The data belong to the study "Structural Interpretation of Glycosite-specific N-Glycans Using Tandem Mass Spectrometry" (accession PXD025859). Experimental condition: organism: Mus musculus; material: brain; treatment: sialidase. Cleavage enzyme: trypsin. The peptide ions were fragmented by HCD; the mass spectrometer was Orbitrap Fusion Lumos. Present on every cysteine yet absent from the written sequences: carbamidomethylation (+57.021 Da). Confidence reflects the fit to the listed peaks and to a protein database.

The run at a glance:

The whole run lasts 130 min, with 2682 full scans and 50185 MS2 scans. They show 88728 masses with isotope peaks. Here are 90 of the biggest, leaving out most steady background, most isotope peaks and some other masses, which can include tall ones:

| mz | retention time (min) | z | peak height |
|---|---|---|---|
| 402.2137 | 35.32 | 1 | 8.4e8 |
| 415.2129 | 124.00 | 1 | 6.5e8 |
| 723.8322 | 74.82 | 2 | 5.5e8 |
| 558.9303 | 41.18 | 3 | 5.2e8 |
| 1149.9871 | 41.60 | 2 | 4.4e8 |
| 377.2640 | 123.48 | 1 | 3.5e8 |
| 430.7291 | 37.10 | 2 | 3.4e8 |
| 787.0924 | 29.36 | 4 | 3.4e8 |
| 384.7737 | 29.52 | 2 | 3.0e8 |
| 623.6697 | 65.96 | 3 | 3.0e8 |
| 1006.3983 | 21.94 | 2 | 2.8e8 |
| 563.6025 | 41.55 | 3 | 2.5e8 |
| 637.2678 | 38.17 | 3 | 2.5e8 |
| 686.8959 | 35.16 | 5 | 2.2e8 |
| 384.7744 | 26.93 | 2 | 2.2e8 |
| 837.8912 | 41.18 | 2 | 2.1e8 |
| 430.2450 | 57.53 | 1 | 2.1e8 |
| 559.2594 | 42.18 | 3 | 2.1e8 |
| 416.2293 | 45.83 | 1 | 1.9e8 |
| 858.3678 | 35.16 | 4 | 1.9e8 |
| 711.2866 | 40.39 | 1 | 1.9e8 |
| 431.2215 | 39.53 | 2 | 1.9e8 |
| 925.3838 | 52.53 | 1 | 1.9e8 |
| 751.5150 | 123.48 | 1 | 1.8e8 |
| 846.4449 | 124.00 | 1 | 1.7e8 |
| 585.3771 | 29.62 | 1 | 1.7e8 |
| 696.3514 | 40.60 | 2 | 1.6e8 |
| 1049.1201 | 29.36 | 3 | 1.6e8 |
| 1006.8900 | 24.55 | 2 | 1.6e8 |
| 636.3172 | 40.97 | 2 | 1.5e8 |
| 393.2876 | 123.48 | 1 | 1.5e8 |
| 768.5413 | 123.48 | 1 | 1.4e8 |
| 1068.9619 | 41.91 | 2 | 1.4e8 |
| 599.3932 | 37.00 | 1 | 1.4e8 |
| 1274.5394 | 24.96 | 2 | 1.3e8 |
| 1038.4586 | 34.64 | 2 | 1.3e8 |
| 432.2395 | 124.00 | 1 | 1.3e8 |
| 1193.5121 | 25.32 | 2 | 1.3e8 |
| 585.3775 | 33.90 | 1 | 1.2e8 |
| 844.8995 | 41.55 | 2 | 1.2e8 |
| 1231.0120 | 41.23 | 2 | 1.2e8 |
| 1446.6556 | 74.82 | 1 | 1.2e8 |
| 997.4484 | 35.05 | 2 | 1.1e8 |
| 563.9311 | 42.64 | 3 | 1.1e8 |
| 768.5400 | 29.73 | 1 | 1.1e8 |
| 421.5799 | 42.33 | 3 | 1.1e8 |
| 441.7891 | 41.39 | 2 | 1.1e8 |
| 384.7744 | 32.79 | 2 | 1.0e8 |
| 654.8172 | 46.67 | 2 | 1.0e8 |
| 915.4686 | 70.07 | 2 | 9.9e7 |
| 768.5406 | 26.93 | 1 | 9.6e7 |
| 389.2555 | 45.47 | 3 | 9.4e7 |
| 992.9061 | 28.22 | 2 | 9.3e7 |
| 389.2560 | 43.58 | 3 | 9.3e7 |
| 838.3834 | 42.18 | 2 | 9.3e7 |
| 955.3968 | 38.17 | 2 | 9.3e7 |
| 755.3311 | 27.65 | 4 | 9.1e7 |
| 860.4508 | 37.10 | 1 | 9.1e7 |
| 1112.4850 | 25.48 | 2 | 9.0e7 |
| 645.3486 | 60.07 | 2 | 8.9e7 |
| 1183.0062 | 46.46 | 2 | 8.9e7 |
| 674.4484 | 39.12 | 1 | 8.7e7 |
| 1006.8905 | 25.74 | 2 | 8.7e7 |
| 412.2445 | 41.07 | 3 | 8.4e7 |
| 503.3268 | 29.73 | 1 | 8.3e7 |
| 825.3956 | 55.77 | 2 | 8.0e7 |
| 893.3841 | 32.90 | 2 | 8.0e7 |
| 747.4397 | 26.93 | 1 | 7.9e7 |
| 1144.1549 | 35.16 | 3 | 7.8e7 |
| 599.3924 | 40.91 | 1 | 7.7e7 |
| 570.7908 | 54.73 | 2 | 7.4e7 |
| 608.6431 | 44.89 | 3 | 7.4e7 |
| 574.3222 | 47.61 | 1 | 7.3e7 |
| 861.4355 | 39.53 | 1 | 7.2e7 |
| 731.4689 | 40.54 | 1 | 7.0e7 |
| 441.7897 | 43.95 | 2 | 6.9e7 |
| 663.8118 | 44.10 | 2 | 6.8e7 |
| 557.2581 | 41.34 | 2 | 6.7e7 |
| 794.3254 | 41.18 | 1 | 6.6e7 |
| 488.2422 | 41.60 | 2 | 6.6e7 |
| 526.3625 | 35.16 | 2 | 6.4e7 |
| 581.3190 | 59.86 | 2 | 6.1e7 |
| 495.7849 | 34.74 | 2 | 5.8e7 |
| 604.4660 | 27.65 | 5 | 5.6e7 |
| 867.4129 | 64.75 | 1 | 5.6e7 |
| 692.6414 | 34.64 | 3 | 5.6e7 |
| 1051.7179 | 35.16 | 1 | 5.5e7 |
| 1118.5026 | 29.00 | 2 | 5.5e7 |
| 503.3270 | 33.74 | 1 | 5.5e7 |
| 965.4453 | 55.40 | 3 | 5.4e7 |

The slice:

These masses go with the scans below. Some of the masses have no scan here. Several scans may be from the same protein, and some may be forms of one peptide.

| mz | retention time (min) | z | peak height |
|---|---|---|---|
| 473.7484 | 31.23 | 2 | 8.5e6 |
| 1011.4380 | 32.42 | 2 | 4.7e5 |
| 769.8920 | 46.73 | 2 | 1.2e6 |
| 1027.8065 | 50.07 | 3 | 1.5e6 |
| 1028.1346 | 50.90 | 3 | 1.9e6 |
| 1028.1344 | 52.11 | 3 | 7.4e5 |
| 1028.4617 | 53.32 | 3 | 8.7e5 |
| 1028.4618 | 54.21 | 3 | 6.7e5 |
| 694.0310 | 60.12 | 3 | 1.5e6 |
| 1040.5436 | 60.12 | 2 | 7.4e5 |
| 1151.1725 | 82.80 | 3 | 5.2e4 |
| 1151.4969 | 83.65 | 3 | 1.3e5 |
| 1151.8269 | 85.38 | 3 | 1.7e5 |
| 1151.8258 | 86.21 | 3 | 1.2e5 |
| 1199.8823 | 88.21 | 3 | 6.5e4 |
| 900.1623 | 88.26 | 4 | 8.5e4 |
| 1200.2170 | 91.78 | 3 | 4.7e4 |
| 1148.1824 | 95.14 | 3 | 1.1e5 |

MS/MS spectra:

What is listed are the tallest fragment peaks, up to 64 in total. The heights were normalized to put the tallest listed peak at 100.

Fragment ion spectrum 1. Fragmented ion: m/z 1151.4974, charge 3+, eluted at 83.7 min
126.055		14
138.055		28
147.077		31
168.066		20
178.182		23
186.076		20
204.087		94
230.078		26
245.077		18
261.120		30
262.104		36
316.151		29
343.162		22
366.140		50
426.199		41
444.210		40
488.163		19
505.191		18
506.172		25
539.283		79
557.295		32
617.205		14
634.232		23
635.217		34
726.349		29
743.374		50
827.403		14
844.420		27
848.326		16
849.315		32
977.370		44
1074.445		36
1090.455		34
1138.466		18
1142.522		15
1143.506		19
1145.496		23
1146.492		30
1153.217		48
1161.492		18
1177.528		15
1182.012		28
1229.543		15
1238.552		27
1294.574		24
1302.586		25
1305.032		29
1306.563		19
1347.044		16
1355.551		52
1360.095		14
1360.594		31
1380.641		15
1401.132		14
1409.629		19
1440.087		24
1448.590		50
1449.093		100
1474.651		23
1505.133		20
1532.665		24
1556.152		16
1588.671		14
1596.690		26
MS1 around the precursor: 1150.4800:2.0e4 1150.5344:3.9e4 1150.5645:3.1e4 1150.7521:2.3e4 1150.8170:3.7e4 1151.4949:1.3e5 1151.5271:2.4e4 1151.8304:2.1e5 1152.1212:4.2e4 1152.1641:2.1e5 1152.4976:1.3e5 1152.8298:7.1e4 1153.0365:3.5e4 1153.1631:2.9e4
Fragment matches: [(147.08, "y1"), (230.08, "b2"), (245.08, "y2-NH3"), (262.10, "y2"), (343.16, "b3"), (426.20, "b4-H2O"), (444.21, "b4"), (488.16, "y4-H2O"), (506.17, "y4"), (539.28, "b5-H2O"), (557.30, "b5"), (617.21, "y5-H2O"), (635.22, "y5"), (726.35, "b6-NH3"), (743.37, "b6"), (844.42, "b7"), (849.32, "y7"), (977.37, "y8"), (1074.45, "y19^2"), (1090.46, "y9"), (1145.50, "parent-H2O^3"), (1146.49, "b20^2"), (1161.49, "y10"), (1177.53, "b10"), (1182.01, "b21^2"), (1229.54, "b22-H2O^2"), (1238.55, "b22^2"), (1302.59, "b23^2"), (1305.03, "y23^2"), (1347.04, "y24-NH3^2"), (1355.55, "y24^2"), (1360.10, "b24^2"), (1360.59, "b24^2 M+1"), (1409.63, "b25^2"), (1440.09, "y25-NH3^2"), (1448.59, "y25^2"), (1449.09, "y25^2 M+1"), (1505.13, "y26^2"), (1532.67, "y13")]
Best hit: DNLTLWTSDMQGDGEEQNKEALQDVEDEN[+0.9840]Q [85%] / DNLTLWTSDMQGDGEEQNKEALQDVEDENQ[+0.9840] [10%]
The peaks do not settle the modification site.

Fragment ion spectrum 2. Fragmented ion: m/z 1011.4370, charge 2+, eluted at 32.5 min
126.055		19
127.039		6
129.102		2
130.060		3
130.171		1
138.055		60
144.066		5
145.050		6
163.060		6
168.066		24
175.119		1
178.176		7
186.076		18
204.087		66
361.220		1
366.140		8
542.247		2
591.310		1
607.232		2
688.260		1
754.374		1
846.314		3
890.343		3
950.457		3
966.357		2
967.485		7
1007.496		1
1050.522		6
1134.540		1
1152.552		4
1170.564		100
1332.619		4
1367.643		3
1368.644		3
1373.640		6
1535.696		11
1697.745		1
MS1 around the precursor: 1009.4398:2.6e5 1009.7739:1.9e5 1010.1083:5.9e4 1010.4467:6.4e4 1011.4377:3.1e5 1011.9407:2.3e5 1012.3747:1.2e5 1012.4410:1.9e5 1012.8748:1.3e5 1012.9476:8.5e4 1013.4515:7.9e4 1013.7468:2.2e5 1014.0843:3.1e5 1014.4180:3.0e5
Fragment matches: [(138.06, "oxonium HexNAc fragment"), (144.07, "oxonium HexNAc fragment"), (168.07, "oxonium HexNAc-2H2O"), (175.12, "y1"), (186.08, "oxonium HexNAc-H2O"), (204.09, "oxonium HexNAc"), (361.22, "y3"), (366.14, "oxonium HexHexNAc"), (591.31, "y5"), (754.37, "y6"), (967.49, "Y0"), (1170.56, "Y1"), (1373.64, "Y2"), (1535.70, "Y3"), (1697.75, "Y4")]
Best hit: VN[+1054.3700]YTEVSR [90%]

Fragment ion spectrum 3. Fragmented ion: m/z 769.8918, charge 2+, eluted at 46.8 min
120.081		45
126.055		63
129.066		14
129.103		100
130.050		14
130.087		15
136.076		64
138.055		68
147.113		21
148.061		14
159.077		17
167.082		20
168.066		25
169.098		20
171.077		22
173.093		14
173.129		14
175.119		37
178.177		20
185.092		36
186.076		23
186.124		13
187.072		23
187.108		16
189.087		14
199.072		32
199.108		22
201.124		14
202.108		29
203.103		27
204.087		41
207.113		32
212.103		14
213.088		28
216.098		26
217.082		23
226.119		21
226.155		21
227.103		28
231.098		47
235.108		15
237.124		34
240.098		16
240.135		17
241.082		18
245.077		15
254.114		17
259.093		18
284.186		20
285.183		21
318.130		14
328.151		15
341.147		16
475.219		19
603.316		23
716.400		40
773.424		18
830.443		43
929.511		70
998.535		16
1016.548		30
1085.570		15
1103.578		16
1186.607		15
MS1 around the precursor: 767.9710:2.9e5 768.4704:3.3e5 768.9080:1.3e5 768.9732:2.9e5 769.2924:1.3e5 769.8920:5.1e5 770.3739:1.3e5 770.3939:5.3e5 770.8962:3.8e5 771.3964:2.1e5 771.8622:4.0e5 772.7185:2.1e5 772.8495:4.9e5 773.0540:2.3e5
Fragment matches: [(120.08, "Imm-F"), (216.10, "y2-H2O"), (217.08, "y2-NH3"), (226.16, "b2"), (318.13, "y3-NH3"), (328.15, "internal-PTE"), (475.22, "internal-PTEF"), (603.32, "b5"), (716.40, "b6"), (773.42, "b7"), (830.44, "b8"), (929.51, "b9"), (998.54, "b10-H2O"), (1016.55, "b10"), (1085.57, "b11-H2O"), (1103.58, "b11"), (1186.61, "b12-H2O")]
Best hit: KPTEFIGGVSSTTQS [99%]

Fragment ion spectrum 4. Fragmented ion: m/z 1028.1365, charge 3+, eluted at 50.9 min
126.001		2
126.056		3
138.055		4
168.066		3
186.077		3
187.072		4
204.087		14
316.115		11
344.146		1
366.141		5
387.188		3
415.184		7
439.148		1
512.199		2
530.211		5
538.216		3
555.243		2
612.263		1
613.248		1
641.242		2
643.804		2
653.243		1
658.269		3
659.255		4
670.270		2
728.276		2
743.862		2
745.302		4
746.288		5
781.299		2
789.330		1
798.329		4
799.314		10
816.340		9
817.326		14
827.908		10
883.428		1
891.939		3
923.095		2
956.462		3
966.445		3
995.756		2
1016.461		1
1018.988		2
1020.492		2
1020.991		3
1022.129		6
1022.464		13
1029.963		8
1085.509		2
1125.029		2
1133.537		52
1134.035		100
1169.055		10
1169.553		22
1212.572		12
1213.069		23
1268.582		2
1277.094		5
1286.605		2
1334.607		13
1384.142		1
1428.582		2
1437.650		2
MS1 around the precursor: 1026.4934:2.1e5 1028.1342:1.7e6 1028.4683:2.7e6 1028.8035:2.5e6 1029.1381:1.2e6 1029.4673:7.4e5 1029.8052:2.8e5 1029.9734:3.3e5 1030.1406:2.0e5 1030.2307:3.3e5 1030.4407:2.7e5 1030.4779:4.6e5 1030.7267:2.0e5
Fragment matches: [(187.07, "b2"), (316.12, "b3"), (344.15, "internal-EVD"), (387.19, "a4"), (415.18, "b4"), (512.20, "b5-H2O"), (530.21, "b5"), (613.25, "internal-PEQ[+0.9840]EQ"), (641.24, "b6-NH3"), (643.80, "y11^2"), (658.27, "b6"), (728.28, "b7-NH3"), (743.86, "y13^2"), (745.30, "b7"), (798.33, "b8-H2O"), (799.31, "b8-NH3"), (816.34, "b8"), (827.91, "y15^2"), (883.43, "y16-NH3^2"), (891.94, "y16^2"), (923.10, "y25^3"), (956.46, "y17^2"), (1022.13, "parent-H2O^3"), (1022.46, "parent-NH3^3"), (1085.51, "y19^2"), (1125.03, "y20-H2O^2"), (1134.04, "y20^2"), (1169.55, "y21^2"), (1213.07, "y22^2"), (1268.58, "y11-H2O"), (1277.09, "y23^2"), (1286.61, "y11"), (1334.61, "y24^2"), (1384.14, "y25^2"), (1428.58, "b13")]
Best hit: GEEVDQSAPEQ[+0.9840]EQPATVSHEEEQASTIR [55%] / GEEVDQ[+0.9840]SAPEQEQPATVSHEEEQASTIR [40%]
The peaks do not settle the modification site.

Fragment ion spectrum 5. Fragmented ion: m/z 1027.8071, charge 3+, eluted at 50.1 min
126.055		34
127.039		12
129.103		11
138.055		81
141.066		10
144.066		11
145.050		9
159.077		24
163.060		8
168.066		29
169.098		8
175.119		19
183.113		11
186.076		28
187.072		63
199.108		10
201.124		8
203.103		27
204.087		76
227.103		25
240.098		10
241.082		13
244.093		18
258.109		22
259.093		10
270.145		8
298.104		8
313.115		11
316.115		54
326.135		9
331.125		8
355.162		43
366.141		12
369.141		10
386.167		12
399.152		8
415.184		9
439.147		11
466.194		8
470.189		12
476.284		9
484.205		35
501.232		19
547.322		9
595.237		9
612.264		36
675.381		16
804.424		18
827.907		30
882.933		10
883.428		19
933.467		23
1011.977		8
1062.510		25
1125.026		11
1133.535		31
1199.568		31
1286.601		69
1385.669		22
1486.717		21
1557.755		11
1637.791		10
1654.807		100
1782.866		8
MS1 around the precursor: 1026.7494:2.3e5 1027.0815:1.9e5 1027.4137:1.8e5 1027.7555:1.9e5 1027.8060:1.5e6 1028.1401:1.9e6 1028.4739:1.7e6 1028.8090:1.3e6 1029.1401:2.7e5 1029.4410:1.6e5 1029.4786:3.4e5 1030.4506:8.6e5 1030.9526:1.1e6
Fragment matches: [(159.08, "a2"), (169.10, "internal-AP"), (175.12, "y1"), (183.11, "internal-TV-H2O"), (187.07, "b2"), (199.11, "internal-PE-CO"), (201.12, "internal-TV"), (227.10, "internal-PE"), (240.10, "internal-EQ-H2O"), (241.08, "internal-EE-H2O"), (244.09, "internal-DQ"), (258.11, "internal-EQ"), (259.09, "internal-EE"), (270.15, "internal-PAT"), (298.10, "b3-H2O"), (313.12, "internal-DQS-H2O"), (316.12, "b3"), (331.13, "internal-DQS"), (355.16, "internal-PEQ"), (386.17, "internal-QEQ"), (415.18, "b4"), (476.28, "y4"), (484.21, "internal-PEQE"), (547.32, "y5"), (612.26, "internal-PEQEQ"), (675.38, "y6"), (804.42, "y7"), (827.91, "y15^2"), (882.93, "y16-H2O^2"), (883.43, "y16-NH3^2"), (933.47, "y8"), (1011.98, "y18-NH3^2"), (1062.51, "y9"), (1125.03, "y20-NH3^2"), (1133.54, "y20^2"), (1199.57, "y10"), (1286.60, "y11"), (1385.67, "y12"), (1486.72, "y13"), (1557.76, "y14"), (1637.79, "y15-NH3"), (1654.81, "y15"), (1782.87, "y16")]
Best hit: GEEVDQSAPEQEQPATVSHEEEQASTIR [99%]

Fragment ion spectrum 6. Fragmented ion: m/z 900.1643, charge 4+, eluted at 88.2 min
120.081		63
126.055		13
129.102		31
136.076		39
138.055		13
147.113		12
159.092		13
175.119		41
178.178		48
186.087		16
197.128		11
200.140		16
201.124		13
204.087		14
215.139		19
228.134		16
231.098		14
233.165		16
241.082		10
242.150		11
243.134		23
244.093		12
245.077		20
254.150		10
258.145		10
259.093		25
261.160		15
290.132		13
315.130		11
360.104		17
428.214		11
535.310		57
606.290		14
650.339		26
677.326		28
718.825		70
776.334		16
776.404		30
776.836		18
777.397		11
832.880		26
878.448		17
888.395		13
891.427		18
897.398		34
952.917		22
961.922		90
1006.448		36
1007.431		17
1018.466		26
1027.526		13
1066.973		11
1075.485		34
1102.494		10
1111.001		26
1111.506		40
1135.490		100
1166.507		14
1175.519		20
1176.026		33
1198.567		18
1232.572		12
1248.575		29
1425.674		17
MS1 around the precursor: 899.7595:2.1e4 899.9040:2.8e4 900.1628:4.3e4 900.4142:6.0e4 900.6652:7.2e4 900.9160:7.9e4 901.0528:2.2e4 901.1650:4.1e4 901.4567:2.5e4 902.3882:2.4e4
Fragment matches: [(120.08, "Imm-F"), (136.08, "Imm-Y"), (175.12, "y1"), (186.09, "internal-AN"), (200.14, "b2"), (215.14, "internal-EI-CO"), (228.13, "internal-NI"), (231.10, "internal-EE-CO"), (241.08, "internal-EE-H2O"), (243.13, "internal-EI"), (244.09, "internal-NE"), (245.08, "internal-DE"), (259.09, "internal-EE"), (315.13, "internal-EAN"), (360.10, "internal-DDE"), (428.21, "internal-IEAN"), (535.31, "y4"), (606.29, "b5"), (650.34, "y5"), (677.33, "b6"), (718.83, "y12^2"), (776.33, "y13^2"), (776.84, "y13^2 M+1"), (832.88, "y14^2"), (878.45, "y7"), (888.40, "y15-H2O^2"), (891.43, "b8"), (897.40, "y15^2"), (952.92, "y16-H2O^2"), (961.92, "y16^2"), (1006.45, "b9"), (1018.47, "y17^2"), (1066.97, "y18-NH3^2"), (1075.49, "y18^2"), (1102.49, "y19-NH3^2"), (1111.00, "y19^2"), (1111.51, "y19^2 M+1"), (1135.49, "b10"), (1175.52, "y20^2"), (1176.03, "y20^2 M+1"), (1248.58, "b11")]
Best hit: KADYQAVDDEIEANIEEIDANEEDIDDGFRR [99%]

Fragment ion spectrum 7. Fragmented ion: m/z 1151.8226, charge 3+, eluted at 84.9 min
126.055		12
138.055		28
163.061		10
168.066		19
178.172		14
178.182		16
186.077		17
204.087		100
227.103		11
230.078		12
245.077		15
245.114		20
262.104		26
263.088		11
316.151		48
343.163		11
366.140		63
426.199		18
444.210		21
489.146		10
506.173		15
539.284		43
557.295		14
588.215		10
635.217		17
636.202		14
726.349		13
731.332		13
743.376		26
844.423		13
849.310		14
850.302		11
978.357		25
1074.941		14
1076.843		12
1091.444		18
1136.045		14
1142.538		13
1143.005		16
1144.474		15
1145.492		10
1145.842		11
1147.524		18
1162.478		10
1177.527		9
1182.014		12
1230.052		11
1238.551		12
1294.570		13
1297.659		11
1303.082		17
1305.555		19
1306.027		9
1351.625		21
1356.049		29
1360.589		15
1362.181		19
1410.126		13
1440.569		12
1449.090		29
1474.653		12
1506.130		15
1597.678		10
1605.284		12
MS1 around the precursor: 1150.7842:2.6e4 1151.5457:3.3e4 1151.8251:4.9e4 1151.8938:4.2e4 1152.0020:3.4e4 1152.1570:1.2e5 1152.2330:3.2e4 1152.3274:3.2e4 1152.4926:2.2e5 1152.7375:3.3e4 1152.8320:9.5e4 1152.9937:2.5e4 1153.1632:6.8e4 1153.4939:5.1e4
Relative to scan 1, this peptide measures about 0.98 Da heavier. Recurring here: that scan's b7, b10, b21^2, b22^2, y2, y4, y5 and y7. Shifted by that mass, divided by the ion's charge: that scan's b23^2 to 1303.08, b24^2 to 1360.59, b25^2 to 1410.13, y8 to 978.36, y9 to 1091.44.
Fragment matches: [(230.08, "b2"), (245.08, "y2-NH3"), (262.10, "y2"), (343.16, "b3"), (426.20, "b4-H2O"), (444.21, "b4"), (489.15, "y4-NH3"), (506.17, "y4"), (539.28, "b5-H2O"), (557.30, "b5"), (635.22, "y5"), (726.35, "b6-NH3"), (743.38, "b6"), (844.42, "b7"), (849.31, "y7"), (978.36, "y8"), (1074.94, "y19^2"), (1091.44, "y9"), (1144.47, "y10-H2O"), (1162.48, "y10"), (1177.53, "b10"), (1182.01, "b21^2"), (1230.05, "b22-NH3^2"), (1238.55, "b22^2"), (1294.57, "b23-NH3^2"), (1303.08, "b23^2"), (1356.05, "y24^2"), (1360.59, "b24^2"), (1410.13, "b25^2"), (1440.57, "y25-NH3^2"), (1449.09, "y25^2"), (1474.65, "b26^2")]
Best hit: DNLTLWTSDMQGDGEEQNKEALQ[+0.9840]DVEDEN[+0.9840]Q [65%] / DNLTLWTSDMQGDGEEQNKEALQ[+0.9840]DVEDENQ[+0.9840] [30%]
The peaks do not settle the modification site.

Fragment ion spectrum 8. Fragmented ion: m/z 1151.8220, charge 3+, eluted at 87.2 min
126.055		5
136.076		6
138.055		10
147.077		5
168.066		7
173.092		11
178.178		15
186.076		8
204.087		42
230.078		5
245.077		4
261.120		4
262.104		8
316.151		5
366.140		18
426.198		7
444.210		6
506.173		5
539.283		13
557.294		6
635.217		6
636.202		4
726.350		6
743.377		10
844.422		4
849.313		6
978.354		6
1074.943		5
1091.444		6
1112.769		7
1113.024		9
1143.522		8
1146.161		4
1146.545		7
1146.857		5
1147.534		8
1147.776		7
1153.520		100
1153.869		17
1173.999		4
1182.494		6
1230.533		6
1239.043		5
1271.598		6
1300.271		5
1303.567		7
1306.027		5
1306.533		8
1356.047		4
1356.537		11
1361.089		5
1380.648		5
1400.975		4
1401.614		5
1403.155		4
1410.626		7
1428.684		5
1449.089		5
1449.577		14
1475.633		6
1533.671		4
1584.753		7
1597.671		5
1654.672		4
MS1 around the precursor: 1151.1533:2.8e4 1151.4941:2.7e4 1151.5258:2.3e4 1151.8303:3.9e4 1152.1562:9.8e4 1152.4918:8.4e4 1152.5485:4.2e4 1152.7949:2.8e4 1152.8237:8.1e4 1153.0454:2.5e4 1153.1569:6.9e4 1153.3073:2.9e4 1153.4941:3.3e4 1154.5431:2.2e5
Relative to scan 1, the neutral mass is about 0.97 Da heavier. Shared peaks include scan 1's b5, b6, b7, y1, y2, y4, y5 and y7. Moved by the same mass, divided by the ion's charge: that scan's y8 to 978.35, y9 to 1091.44, y13 to 1533.67, y19^2 to 1074.94, y24^2 to 1356.05.
Fragment matches: [(147.08, "y1"), (230.08, "b2"), (245.08, "y2-NH3"), (262.10, "y2"), (426.20, "b4-H2O"), (444.21, "b4"), (506.17, "y4"), (539.28, "b5-H2O"), (557.29, "b5"), (635.22, "y5"), (726.35, "b6-NH3"), (743.38, "b6"), (844.42, "b7"), (849.31, "y7"), (978.35, "y8"), (1074.94, "y19^2"), (1091.44, "y9"), (1356.05, "y24^2"), (1356.54, "y24^2 M+1"), (1401.61, "y12-H2O"), (1449.09, "y25^2"), (1533.67, "y13")]
Best hit: DNLTLWTSDMQGDGEEQNKEALQ[+0.9840]DVEDEN[+0.9840]Q [50%] / DNLTLWTSDMQGDGEEQNKEALQ[+0.9840]DVEDENQ[+0.9840] [15%] / DNLTLWTSDMQGDGEEQN[+0.9840]KEALQDVEDEN[+0.9840]Q [10%] / DNLTLWTSDMQGDGEEQ[+0.9840]NKEALQDVEDEN[+0.9840]Q [5%] / something unlisted [20%]
The peaks do not settle the modification site.

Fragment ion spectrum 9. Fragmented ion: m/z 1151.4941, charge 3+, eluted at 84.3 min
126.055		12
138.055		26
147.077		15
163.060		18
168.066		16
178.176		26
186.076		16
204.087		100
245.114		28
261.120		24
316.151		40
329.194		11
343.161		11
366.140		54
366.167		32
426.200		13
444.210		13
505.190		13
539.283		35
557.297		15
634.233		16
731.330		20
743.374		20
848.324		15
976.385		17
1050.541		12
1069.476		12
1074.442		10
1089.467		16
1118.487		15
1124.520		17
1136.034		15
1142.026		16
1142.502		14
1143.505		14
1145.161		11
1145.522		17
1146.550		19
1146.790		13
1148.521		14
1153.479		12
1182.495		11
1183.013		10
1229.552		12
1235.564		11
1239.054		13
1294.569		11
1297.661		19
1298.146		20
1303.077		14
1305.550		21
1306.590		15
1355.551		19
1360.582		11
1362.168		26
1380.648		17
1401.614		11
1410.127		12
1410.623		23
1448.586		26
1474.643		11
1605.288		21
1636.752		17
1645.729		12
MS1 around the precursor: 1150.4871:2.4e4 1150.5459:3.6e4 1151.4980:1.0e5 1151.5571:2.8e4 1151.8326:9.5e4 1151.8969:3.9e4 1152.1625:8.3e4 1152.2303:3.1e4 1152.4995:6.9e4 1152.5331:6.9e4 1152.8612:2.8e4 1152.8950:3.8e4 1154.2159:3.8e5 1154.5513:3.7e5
Fragment matches: [(147.08, "y1"), (261.12, "y2"), (343.16, "b3"), (426.20, "b4-H2O"), (444.21, "b4"), (505.19, "y4"), (539.28, "b5-H2O"), (557.30, "b5"), (634.23, "y5"), (743.37, "b6"), (848.32, "y7"), (976.39, "y8"), (1074.44, "y19^2"), (1089.47, "y9"), (1142.50, "y10-H2O"), (1143.51, "y10-H2O M+1"), (1182.50, "b21^2"), (1239.05, "b22^2"), (1294.57, "b23-NH3^2"), (1303.08, "b23^2"), (1355.55, "y24^2"), (1360.58, "b24^2"), (1401.61, "b25-NH3^2"), (1410.13, "b25^2"), (1410.62, "b25^2 M+1"), (1448.59, "y25^2"), (1474.64, "b26^2")]
Best hit: DNLTLWTSDMQGDGEEQ[+0.9840]NKEALQDVEDENQ [40%] / DNLTLWTSDMQGDGEEQN[+0.9840]KEALQDVEDENQ [25%] / DNLTLWTSDMQ[+0.9840]GDGEEQNKEALQDVEDENQ [15%] / something unlisted [20%]
The peaks do not settle the modification site.

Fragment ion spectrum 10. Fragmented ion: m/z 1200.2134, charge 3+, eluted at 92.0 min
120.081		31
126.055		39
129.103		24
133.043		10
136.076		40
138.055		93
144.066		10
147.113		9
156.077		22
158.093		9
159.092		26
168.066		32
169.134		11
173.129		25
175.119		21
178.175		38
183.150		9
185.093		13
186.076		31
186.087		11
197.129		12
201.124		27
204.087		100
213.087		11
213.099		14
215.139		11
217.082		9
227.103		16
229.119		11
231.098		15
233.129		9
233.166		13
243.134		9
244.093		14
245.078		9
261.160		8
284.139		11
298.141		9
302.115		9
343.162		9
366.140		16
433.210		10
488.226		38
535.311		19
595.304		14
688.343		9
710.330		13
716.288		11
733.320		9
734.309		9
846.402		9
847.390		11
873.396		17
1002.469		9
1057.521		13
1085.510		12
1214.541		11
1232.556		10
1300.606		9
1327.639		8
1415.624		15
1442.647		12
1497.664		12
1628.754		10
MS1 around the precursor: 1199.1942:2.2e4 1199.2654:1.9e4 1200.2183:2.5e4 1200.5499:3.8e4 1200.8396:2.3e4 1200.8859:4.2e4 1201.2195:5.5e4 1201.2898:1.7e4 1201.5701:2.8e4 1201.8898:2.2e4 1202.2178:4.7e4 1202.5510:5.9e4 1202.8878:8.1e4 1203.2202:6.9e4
Fragment matches: [(120.08, "Imm-F"), (136.08, "Imm-Y"), (158.09, "y1-NH3"), (175.12, "y1"), (298.14, "b3-NH3"), (488.23, "y8-H2O^2"), (535.31, "y4"), (873.40, "b8-H2O"), (1232.56, "y21^2")]
Best hit: KADYQAVDDEIEANIEEIDAN[+0.9840]EEDIDDGFRR [20%] / KADYQAVDDEIEANIEEIDANEEDIDDGFRR with an M+1 precursor [15%] / KADYQAVDDEIEAN[+0.9840]IEEIDANEEDIDDGFRR [15%] / something unlisted [50%]

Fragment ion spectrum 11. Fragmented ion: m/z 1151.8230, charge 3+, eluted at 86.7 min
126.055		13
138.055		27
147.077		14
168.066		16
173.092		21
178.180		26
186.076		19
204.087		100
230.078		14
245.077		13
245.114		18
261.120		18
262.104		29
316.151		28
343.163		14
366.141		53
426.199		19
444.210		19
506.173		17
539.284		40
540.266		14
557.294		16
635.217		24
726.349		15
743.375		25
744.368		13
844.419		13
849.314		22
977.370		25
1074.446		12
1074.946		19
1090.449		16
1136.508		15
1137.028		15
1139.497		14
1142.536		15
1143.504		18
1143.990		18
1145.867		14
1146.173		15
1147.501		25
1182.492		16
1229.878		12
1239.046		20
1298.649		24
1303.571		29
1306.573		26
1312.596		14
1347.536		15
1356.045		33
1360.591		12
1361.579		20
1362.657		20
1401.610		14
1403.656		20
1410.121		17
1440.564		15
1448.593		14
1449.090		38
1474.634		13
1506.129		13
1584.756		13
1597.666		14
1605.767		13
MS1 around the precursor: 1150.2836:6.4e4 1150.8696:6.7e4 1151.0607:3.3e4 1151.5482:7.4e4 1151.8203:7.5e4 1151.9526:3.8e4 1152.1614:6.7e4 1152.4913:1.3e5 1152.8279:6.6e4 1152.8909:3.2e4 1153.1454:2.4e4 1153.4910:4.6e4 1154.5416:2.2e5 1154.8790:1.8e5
Against scan 1, the neutral mass is about 0.98 Da heavier. Recurring here: scan 1's y1, y2, y4, y5, y7, y8, y9 and y19^2. Moved by the same mass, divided by the ion's charge: scan 1's b21^2 to 1182.49, b22^2 to 1239.05, b24^2 to 1360.59, b25^2 to 1410.12, y24^2 to 1356.05.
Fragment matches: [(147.08, "y1"), (230.08, "b2"), (245.08, "y2-NH3"), (262.10, "y2"), (343.16, "b3"), (426.20, "b4-H2O"), (444.21, "b4"), (506.17, "y4"), (539.28, "b5-H2O"), (540.27, "b5-NH3"), (557.29, "b5"), (635.22, "y5"), (726.35, "b6-NH3"), (743.38, "b6"), (844.42, "b7"), (849.31, "y7"), (977.37, "y8"), (1074.45, "y19^2"), (1074.95, "y19^2 M+1"), (1090.45, "y9"), (1182.49, "b21^2"), (1239.05, "b22^2"), (1306.57, "b11"), (1347.54, "y24-NH3^2"), (1356.05, "y24^2"), (1360.59, "b24^2"), (1401.61, "y12-NH3"), (1410.12, "b25^2"), (1440.56, "y25-NH3^2"), (1449.09, "y25^2"), (1474.63, "b26^2")]
Best hit: DNLTLWTSDMQ[+0.9840]GDGEEQNKEALQDVEDEN[+0.9840]Q [50%] / DNLTLWTSDMQGDGEEQ[+0.9840]NKEALQDVEDEN[+0.9840]Q [15%] / DNLTLWTSDMQ[+0.9840]GDGEEQNKEALQDVEDENQ[+0.9840] [10%] / DNLTLWTSDMQGDGEEQN[+0.9840]KEALQDVEDEN[+0.9840]Q [10%]
The peaks do not settle the modification site.

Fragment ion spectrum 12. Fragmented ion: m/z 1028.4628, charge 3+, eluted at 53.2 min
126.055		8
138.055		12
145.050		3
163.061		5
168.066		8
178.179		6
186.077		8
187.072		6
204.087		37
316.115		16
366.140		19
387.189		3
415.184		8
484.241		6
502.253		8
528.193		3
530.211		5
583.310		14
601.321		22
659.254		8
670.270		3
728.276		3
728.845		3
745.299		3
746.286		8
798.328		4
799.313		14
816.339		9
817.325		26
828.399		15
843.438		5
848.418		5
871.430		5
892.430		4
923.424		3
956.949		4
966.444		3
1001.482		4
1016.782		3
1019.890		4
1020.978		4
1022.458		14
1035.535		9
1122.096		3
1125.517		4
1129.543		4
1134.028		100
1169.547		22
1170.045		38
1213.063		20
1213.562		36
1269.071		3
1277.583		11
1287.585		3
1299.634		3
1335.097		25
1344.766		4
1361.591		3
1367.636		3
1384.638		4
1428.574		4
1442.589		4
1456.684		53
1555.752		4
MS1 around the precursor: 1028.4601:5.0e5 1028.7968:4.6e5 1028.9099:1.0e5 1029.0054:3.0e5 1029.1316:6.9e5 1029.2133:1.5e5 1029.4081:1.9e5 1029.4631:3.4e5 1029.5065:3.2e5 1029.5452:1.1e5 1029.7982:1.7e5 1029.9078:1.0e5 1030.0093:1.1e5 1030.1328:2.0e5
Against scan 5, this peptide measures about 1.97 Da heavier. The peaks in common include scan 5's b2, b3 and b4.
Fragment matches: [(187.07, "b2"), (316.12, "b3"), (387.19, "a4"), (415.18, "b4"), (530.21, "b5"), (659.25, "b6"), (728.28, "b7-H2O"), (746.29, "b7"), (799.31, "b8-H2O"), (817.33, "b8"), (828.40, "y15^2"), (892.43, "y16^2"), (923.42, "y25^3"), (956.95, "y17^2"), (966.44, "y26^3"), (1020.98, "y18^2"), (1022.46, "parent-H2O^3"), (1125.52, "y20-NH3^2"), (1134.03, "y20^2"), (1169.55, "y21^2"), (1170.05, "y21^2 M+1"), (1213.06, "y22^2"), (1213.56, "y22^2 M+1"), (1269.07, "y23-NH3^2"), (1277.58, "y23^2"), (1287.59, "y11"), (1335.10, "y24^2"), (1384.64, "y25^2"), (1428.57, "b13")]
Best hit: GEEVDQ[+0.9840]SAPEQEQPATVSHEEEQ[+0.9840]ASTIR [90%]

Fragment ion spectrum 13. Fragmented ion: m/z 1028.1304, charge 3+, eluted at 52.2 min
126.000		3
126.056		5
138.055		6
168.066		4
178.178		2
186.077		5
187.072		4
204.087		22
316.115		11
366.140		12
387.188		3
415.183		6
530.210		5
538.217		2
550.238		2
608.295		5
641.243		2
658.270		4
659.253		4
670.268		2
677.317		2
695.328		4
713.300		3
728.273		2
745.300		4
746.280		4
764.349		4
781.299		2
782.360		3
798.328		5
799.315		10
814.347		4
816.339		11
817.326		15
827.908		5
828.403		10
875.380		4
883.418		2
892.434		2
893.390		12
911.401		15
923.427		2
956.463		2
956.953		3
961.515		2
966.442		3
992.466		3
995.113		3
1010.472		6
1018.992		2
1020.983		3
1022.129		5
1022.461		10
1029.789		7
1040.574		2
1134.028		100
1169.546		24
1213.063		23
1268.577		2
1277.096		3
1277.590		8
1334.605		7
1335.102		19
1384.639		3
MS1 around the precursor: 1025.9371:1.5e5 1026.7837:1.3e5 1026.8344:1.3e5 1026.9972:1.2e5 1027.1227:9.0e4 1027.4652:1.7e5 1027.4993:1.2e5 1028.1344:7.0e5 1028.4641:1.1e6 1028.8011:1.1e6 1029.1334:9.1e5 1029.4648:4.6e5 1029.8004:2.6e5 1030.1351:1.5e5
Relative to scan 12, this peptide measures about 1.00 Da lighter. Shared peaks include scan 12's b4, b5, y16^2, y17^2, y18^2, y20^2, y21^2 and y22^2. Shifted by that mass, divided by the ion's charge: scan 12's b6 to 658.27, b7 to 745.30, b8 to 816.34, y15^2 to 827.91, y23^2 to 1277.10.
Fragment matches: [(187.07, "b2"), (316.12, "b3"), (387.19, "a4"), (415.18, "b4"), (530.21, "b5"), (641.24, "b6-NH3"), (658.27, "b6"), (728.27, "b7-NH3"), (745.30, "b7"), (798.33, "b8-H2O"), (799.32, "b8-NH3"), (816.34, "b8"), (827.91, "y15^2"), (828.40, "y15^2 M+1"), (883.42, "y16-H2O^2"), (892.43, "y16^2"), (956.95, "y17^2"), (1020.98, "y18^2"), (1022.13, "parent-H2O^3"), (1022.46, "parent-NH3^3"), (1134.03, "y20^2"), (1169.55, "y21^2"), (1213.06, "y22^2"), (1277.10, "y23^2"), (1277.59, "y23^2 M+1"), (1334.61, "y24^2"), (1335.10, "y24^2 M+1")]
Best hit: GEEVDQSAPEQEQ[+0.9840]PATVSHEEEQASTIR [55%] / GEEVDQSAPEQEQPATVSHEEEQ[+0.9840]ASTIR [20%] / GEEVDQSAPEQ[+0.9840]EQPATVSHEEEQASTIR [10%] / something unlisted [15%]
The peaks do not settle the modification site.

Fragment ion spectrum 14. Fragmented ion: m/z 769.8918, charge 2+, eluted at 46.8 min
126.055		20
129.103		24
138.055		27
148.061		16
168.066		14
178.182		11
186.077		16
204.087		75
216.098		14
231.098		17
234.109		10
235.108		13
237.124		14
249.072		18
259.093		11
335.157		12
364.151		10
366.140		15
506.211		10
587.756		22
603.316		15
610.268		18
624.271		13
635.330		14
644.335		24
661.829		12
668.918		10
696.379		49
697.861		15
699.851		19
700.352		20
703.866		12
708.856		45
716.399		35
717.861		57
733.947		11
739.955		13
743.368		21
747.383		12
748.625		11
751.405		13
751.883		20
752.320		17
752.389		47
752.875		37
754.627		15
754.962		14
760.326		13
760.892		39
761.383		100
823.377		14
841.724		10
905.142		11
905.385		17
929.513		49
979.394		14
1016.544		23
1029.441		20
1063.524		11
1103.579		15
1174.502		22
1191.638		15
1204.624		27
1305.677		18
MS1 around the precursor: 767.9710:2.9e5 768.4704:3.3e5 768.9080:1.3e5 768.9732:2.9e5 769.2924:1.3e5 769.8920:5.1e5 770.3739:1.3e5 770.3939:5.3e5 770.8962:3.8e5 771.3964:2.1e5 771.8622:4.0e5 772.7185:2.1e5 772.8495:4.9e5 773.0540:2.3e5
The same precursor as scan 3 and at about the same time. Recurring here: scan 3's b5, b6, b9, b10 and b11.
Fragment matches: [(216.10, "y2-H2O"), (234.11, "y2"), (335.16, "y3"), (506.21, "y5-NH3"), (603.32, "b5"), (610.27, "y6"), (644.34, "b13-H2O^2"), (708.86, "b14-NH3^2"), (716.40, "b6"), (760.89, "parent-H2O^2"), (761.38, "parent-NH3^2"), (823.38, "y9"), (929.51, "b9"), (1016.54, "b10"), (1103.58, "b11"), (1204.62, "b12"), (1305.68, "b13")]
Best hit: KPTEFIGGVSSTTQS [99%]

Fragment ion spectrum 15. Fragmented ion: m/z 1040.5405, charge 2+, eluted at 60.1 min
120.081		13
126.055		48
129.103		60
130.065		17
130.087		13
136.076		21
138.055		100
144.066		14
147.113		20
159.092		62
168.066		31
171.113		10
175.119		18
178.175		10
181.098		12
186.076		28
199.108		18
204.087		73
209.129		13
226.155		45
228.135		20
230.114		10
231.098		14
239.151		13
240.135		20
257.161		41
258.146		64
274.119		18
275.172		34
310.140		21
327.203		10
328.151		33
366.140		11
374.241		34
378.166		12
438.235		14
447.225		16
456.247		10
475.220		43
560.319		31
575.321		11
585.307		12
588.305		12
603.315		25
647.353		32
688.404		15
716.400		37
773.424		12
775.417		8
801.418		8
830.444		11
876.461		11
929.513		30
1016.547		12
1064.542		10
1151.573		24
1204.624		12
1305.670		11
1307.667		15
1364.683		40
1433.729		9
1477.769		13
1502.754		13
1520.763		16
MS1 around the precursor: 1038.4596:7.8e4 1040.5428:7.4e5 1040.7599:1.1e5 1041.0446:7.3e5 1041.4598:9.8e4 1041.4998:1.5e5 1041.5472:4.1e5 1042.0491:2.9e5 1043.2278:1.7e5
Relative to scan 3, the neutral mass is about 541.30 Da heavier. Shared peaks include scan 3's b2, b5, b6, b7, b8, b9 and b10.
Fragment matches: [(120.08, "Imm-F"), (129.10, "y1-H2O"), (130.09, "y1-NH3"), (147.11, "y1"), (159.09, "Imm-W"), (171.11, "internal-IG"), (181.10, "internal-PT-H2O"), (199.11, "internal-PT"), (209.13, "b2-NH3"), (226.16, "b2"), (228.14, "internal-VQ"), (230.11, "internal-TQ"), (231.10, "internal-TE"), (257.16, "y2-H2O"), (258.15, "y2-NH3"), (274.12, "internal-SW"), (275.17, "y2"), (310.14, "internal-PTE-H2O"), (327.20, "b3"), (328.15, "internal-PTE"), (374.24, "y3"), (378.17, "internal-TEF"), (438.24, "b4-H2O"), (447.23, "internal-EFIG"), (456.25, "b4"), (475.22, "internal-PTEF"), (560.32, "y4"), (575.32, "a5"), (585.31, "b5-H2O"), (588.31, "internal-PTEFI"), (603.32, "b5"), (647.35, "y5"), (688.40, "a6"), (716.40, "b6"), (773.42, "b7"), (775.42, "y6"), (830.44, "b8"), (876.46, "y7"), (929.51, "b9"), (1016.55, "b10"), (1064.54, "y9"), (1151.57, "y10"), (1204.62, "b12"), (1305.67, "b13"), (1307.67, "y12"), (1364.68, "y13"), (1433.73, "b14"), (1477.77, "y14"), (1502.75, "b15-H2O"), (1520.76, "b15")]
Best hit: KPTEFIGGVSSTTQSWVQK [99%]

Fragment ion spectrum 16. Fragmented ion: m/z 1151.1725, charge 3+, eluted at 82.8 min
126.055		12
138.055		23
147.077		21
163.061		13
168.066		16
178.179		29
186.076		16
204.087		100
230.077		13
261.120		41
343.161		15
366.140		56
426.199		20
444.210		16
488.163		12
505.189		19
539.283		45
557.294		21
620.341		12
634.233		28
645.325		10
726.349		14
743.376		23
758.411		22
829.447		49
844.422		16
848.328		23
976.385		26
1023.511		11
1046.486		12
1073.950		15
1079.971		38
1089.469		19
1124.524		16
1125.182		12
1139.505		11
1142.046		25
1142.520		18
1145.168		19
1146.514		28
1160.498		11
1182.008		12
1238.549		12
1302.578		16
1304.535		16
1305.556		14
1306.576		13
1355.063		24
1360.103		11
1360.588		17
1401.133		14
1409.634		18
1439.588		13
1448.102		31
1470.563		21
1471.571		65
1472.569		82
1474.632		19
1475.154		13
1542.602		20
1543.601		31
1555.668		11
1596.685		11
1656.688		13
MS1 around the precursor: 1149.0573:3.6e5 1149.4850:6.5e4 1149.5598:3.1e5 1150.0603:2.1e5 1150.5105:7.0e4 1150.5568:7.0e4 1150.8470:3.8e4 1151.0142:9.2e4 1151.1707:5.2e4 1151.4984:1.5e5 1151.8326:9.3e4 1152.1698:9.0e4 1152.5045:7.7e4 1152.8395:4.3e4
Compared with scan 1, the neutral mass is about 0.97 Da lighter. The peaks in common include that scan's b6, b7, b21^2, b22^2, b23^2, b24^2, b25^2 and y1. Shifted by that mass: scan 1's y4 to 505.19, y5 to 634.23, y7 to 848.33, y8 to 976.39, y9 to 1089.47.
Fragment matches: [(147.08, "y1"), (230.08, "b2"), (261.12, "y2"), (343.16, "b3"), (426.20, "b4-H2O"), (444.21, "b4"), (488.16, "y4-NH3"), (505.19, "y4"), (539.28, "b5-H2O"), (557.29, "b5"), (634.23, "y5"), (726.35, "b6-NH3"), (743.38, "b6"), (844.42, "b7"), (848.33, "y7"), (976.39, "y8"), (1046.49, "b9"), (1073.95, "y19^2"), (1089.47, "y9"), (1145.17, "parent-H2O^3"), (1160.50, "y10"), (1182.01, "b21^2"), (1238.55, "b22^2"), (1302.58, "b23^2"), (1304.54, "y23^2"), (1355.06, "y24^2"), (1360.10, "b24^2"), (1401.13, "b25-NH3^2"), (1409.63, "b25^2"), (1439.59, "y25-NH3^2"), (1448.10, "y25^2")]
Best hit: DNLTLWTSDMQGDGEEQNKEALQDVEDENQ [99%]

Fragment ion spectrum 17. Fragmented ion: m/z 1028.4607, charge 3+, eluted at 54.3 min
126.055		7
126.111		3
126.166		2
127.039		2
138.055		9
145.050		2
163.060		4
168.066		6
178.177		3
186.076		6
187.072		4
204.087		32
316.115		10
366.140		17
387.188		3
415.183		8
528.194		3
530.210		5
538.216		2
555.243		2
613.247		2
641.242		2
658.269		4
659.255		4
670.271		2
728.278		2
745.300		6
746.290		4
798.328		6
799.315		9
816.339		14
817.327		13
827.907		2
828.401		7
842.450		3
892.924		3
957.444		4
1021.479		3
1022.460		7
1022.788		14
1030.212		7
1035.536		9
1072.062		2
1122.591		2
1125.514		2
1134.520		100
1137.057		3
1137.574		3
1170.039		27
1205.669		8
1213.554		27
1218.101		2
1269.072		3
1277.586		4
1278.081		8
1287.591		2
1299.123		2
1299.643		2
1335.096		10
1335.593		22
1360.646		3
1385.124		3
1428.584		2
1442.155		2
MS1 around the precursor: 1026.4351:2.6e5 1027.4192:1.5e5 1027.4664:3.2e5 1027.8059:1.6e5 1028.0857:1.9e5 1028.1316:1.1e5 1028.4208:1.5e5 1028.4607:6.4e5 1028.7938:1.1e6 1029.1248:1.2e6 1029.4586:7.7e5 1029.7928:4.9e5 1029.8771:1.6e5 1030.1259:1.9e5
Same precursor as scan 12. A modification may sit on another residue here, which would move the fragments between the two sites. Shared peaks include that scan's b3, b4, b5, b13, y11, y15^2, y23^2 and y24^2.
Fragment matches: [(187.07, "b2"), (316.12, "b3"), (387.19, "a4"), (415.18, "b4"), (530.21, "b5"), (613.25, "internal-PEQEQ[+0.9840]"), (641.24, "b6-NH3"), (658.27, "b6"), (728.28, "b7-NH3"), (745.30, "b7"), (798.33, "b8-H2O"), (799.32, "b8-NH3"), (816.34, "b8"), (828.40, "y15^2"), (892.92, "y16^2"), (957.44, "y17^2"), (1021.48, "y18^2"), (1022.46, "parent-H2O^3"), (1022.79, "parent-NH3^3"), (1125.51, "y20-H2O^2"), (1134.52, "y20^2"), (1170.04, "y21^2"), (1213.55, "y22^2"), (1269.07, "y23-NH3^2"), (1277.59, "y23^2"), (1278.08, "y23^2 M+1"), (1287.59, "y11"), (1335.10, "y24^2"), (1335.59, "y24^2 M+1"), (1428.58, "b13")]
Best hit: GEEVDQSAPEQEQ[+0.9840]PATVSHEEEQ[+0.9840]ASTIR [85%] / something unlisted [15%]

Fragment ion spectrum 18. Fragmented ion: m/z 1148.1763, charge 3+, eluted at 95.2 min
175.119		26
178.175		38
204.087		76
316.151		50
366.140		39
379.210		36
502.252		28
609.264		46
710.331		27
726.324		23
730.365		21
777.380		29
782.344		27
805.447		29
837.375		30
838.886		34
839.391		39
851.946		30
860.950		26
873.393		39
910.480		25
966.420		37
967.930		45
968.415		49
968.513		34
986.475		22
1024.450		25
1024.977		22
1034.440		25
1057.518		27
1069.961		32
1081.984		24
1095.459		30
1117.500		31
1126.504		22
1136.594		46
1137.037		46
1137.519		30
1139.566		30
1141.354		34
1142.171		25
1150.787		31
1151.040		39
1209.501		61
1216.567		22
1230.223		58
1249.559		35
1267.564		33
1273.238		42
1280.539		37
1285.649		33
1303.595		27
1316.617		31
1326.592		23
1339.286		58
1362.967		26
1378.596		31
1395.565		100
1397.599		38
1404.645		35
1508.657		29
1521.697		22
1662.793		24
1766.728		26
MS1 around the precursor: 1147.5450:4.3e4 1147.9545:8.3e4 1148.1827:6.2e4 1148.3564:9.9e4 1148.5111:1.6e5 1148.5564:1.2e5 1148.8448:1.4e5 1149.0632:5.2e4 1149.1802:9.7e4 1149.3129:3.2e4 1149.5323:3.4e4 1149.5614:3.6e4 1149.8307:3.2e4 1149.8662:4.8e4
Fragment matches: [(175.12, "y1"), (379.21, "y3"), (609.26, "y5"), (777.38, "b7"), (782.34, "b14^2"), (837.38, "y7"), (838.89, "b15^2"), (839.39, "b15^2 M+1"), (966.42, "y8"), (967.93, "b17^2"), (1024.45, "y18-NH3^2"), (1081.98, "b19^2"), (1095.46, "y9"), (1117.50, "b20^2"), (1142.17, "parent-H2O^3"), (1209.50, "y10"), (1249.56, "b11"), (1280.54, "y11"), (1378.60, "b12"), (1395.57, "y12"), (1508.66, "y13"), (1766.73, "y15")]
Best hit: KADYQ[+0.9840]AVDDEIEANIEEIDANEEDIDDGFR [80%] / something unlisted [20%]

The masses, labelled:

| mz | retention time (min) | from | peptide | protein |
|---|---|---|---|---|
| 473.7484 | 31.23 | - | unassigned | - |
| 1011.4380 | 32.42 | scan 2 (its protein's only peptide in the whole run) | VN[+1054.3700]YTEVSR | Naga (rests on one peptide) |
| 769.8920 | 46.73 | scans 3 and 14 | KPTEFIGGVSSTTQS | Epb41l3 |
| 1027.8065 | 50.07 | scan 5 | GEEVDQSAPEQEQPATVSHEEEQASTIR | Epb41l3 |
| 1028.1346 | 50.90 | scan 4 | GEEVDQSAPEQ[+0.9840]EQPATVSHEEEQASTIR (site uncertain) | Epb41l3 |
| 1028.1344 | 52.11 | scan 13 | GEEVDQSAPEQEQ[+0.9840]PATVSHEEEQASTIR (site uncertain) | Epb41l3 |
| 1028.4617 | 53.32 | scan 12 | GEEVDQ[+0.9840]SAPEQEQPATVSHEEEQ[+0.9840]ASTIR | Epb41l3 |
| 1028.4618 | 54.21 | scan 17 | GEEVDQSAPEQEQ[+0.9840]PATVSHEEEQ[+0.9840]ASTIR | Epb41l3 |
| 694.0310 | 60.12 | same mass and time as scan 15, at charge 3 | KPTEFIGGVSSTTQSWVQK | Epb41l3 |
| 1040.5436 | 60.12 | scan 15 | KPTEFIGGVSSTTQSWVQK | Epb41l3 |
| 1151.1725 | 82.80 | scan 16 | DNLTLWTSDMQGDGEEQNKEALQDVEDENQ | Ywhae |
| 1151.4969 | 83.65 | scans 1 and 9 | DNLTLWTSDMQGDGEEQNKEALQDVEDEN[+0.9840]Q (site uncertain) | Ywhae |
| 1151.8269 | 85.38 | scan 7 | DNLTLWTSDMQGDGEEQNKEALQ[+0.9840]DVEDEN[+0.9840]Q (site uncertain) | Ywhae |
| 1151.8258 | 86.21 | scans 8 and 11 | DNLTLWTSDMQGDGEEQNKEALQ[+0.9840]DVEDEN[+0.9840]Q (uncertain) | Ywhae, if the peptide is right |
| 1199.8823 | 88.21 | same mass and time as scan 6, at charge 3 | KADYQAVDDEIEANIEEIDANEEDIDDGFRR | Capn2 |
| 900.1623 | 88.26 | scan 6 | KADYQAVDDEIEANIEEIDANEEDIDDGFRR | Capn2 |
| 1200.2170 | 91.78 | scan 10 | KADYQAVDDEIEANIEEIDAN[+0.9840]EEDIDDGFRR (only a guess) | Capn2, if the peptide is right |
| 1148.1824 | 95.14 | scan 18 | KADYQ[+0.9840]AVDDEIEANIEEIDANEEDIDDGFR (uncertain) | Capn2, if the peptide is right |

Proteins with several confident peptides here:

- Scans 3, 4, 5, 12, 13, 14, 15 and 17: 3 peptides of Band 4.1-like protein 3 (Epb41l3, Q9WV92). These scans cover residues 646-664 and 750-777 of its 929 residues.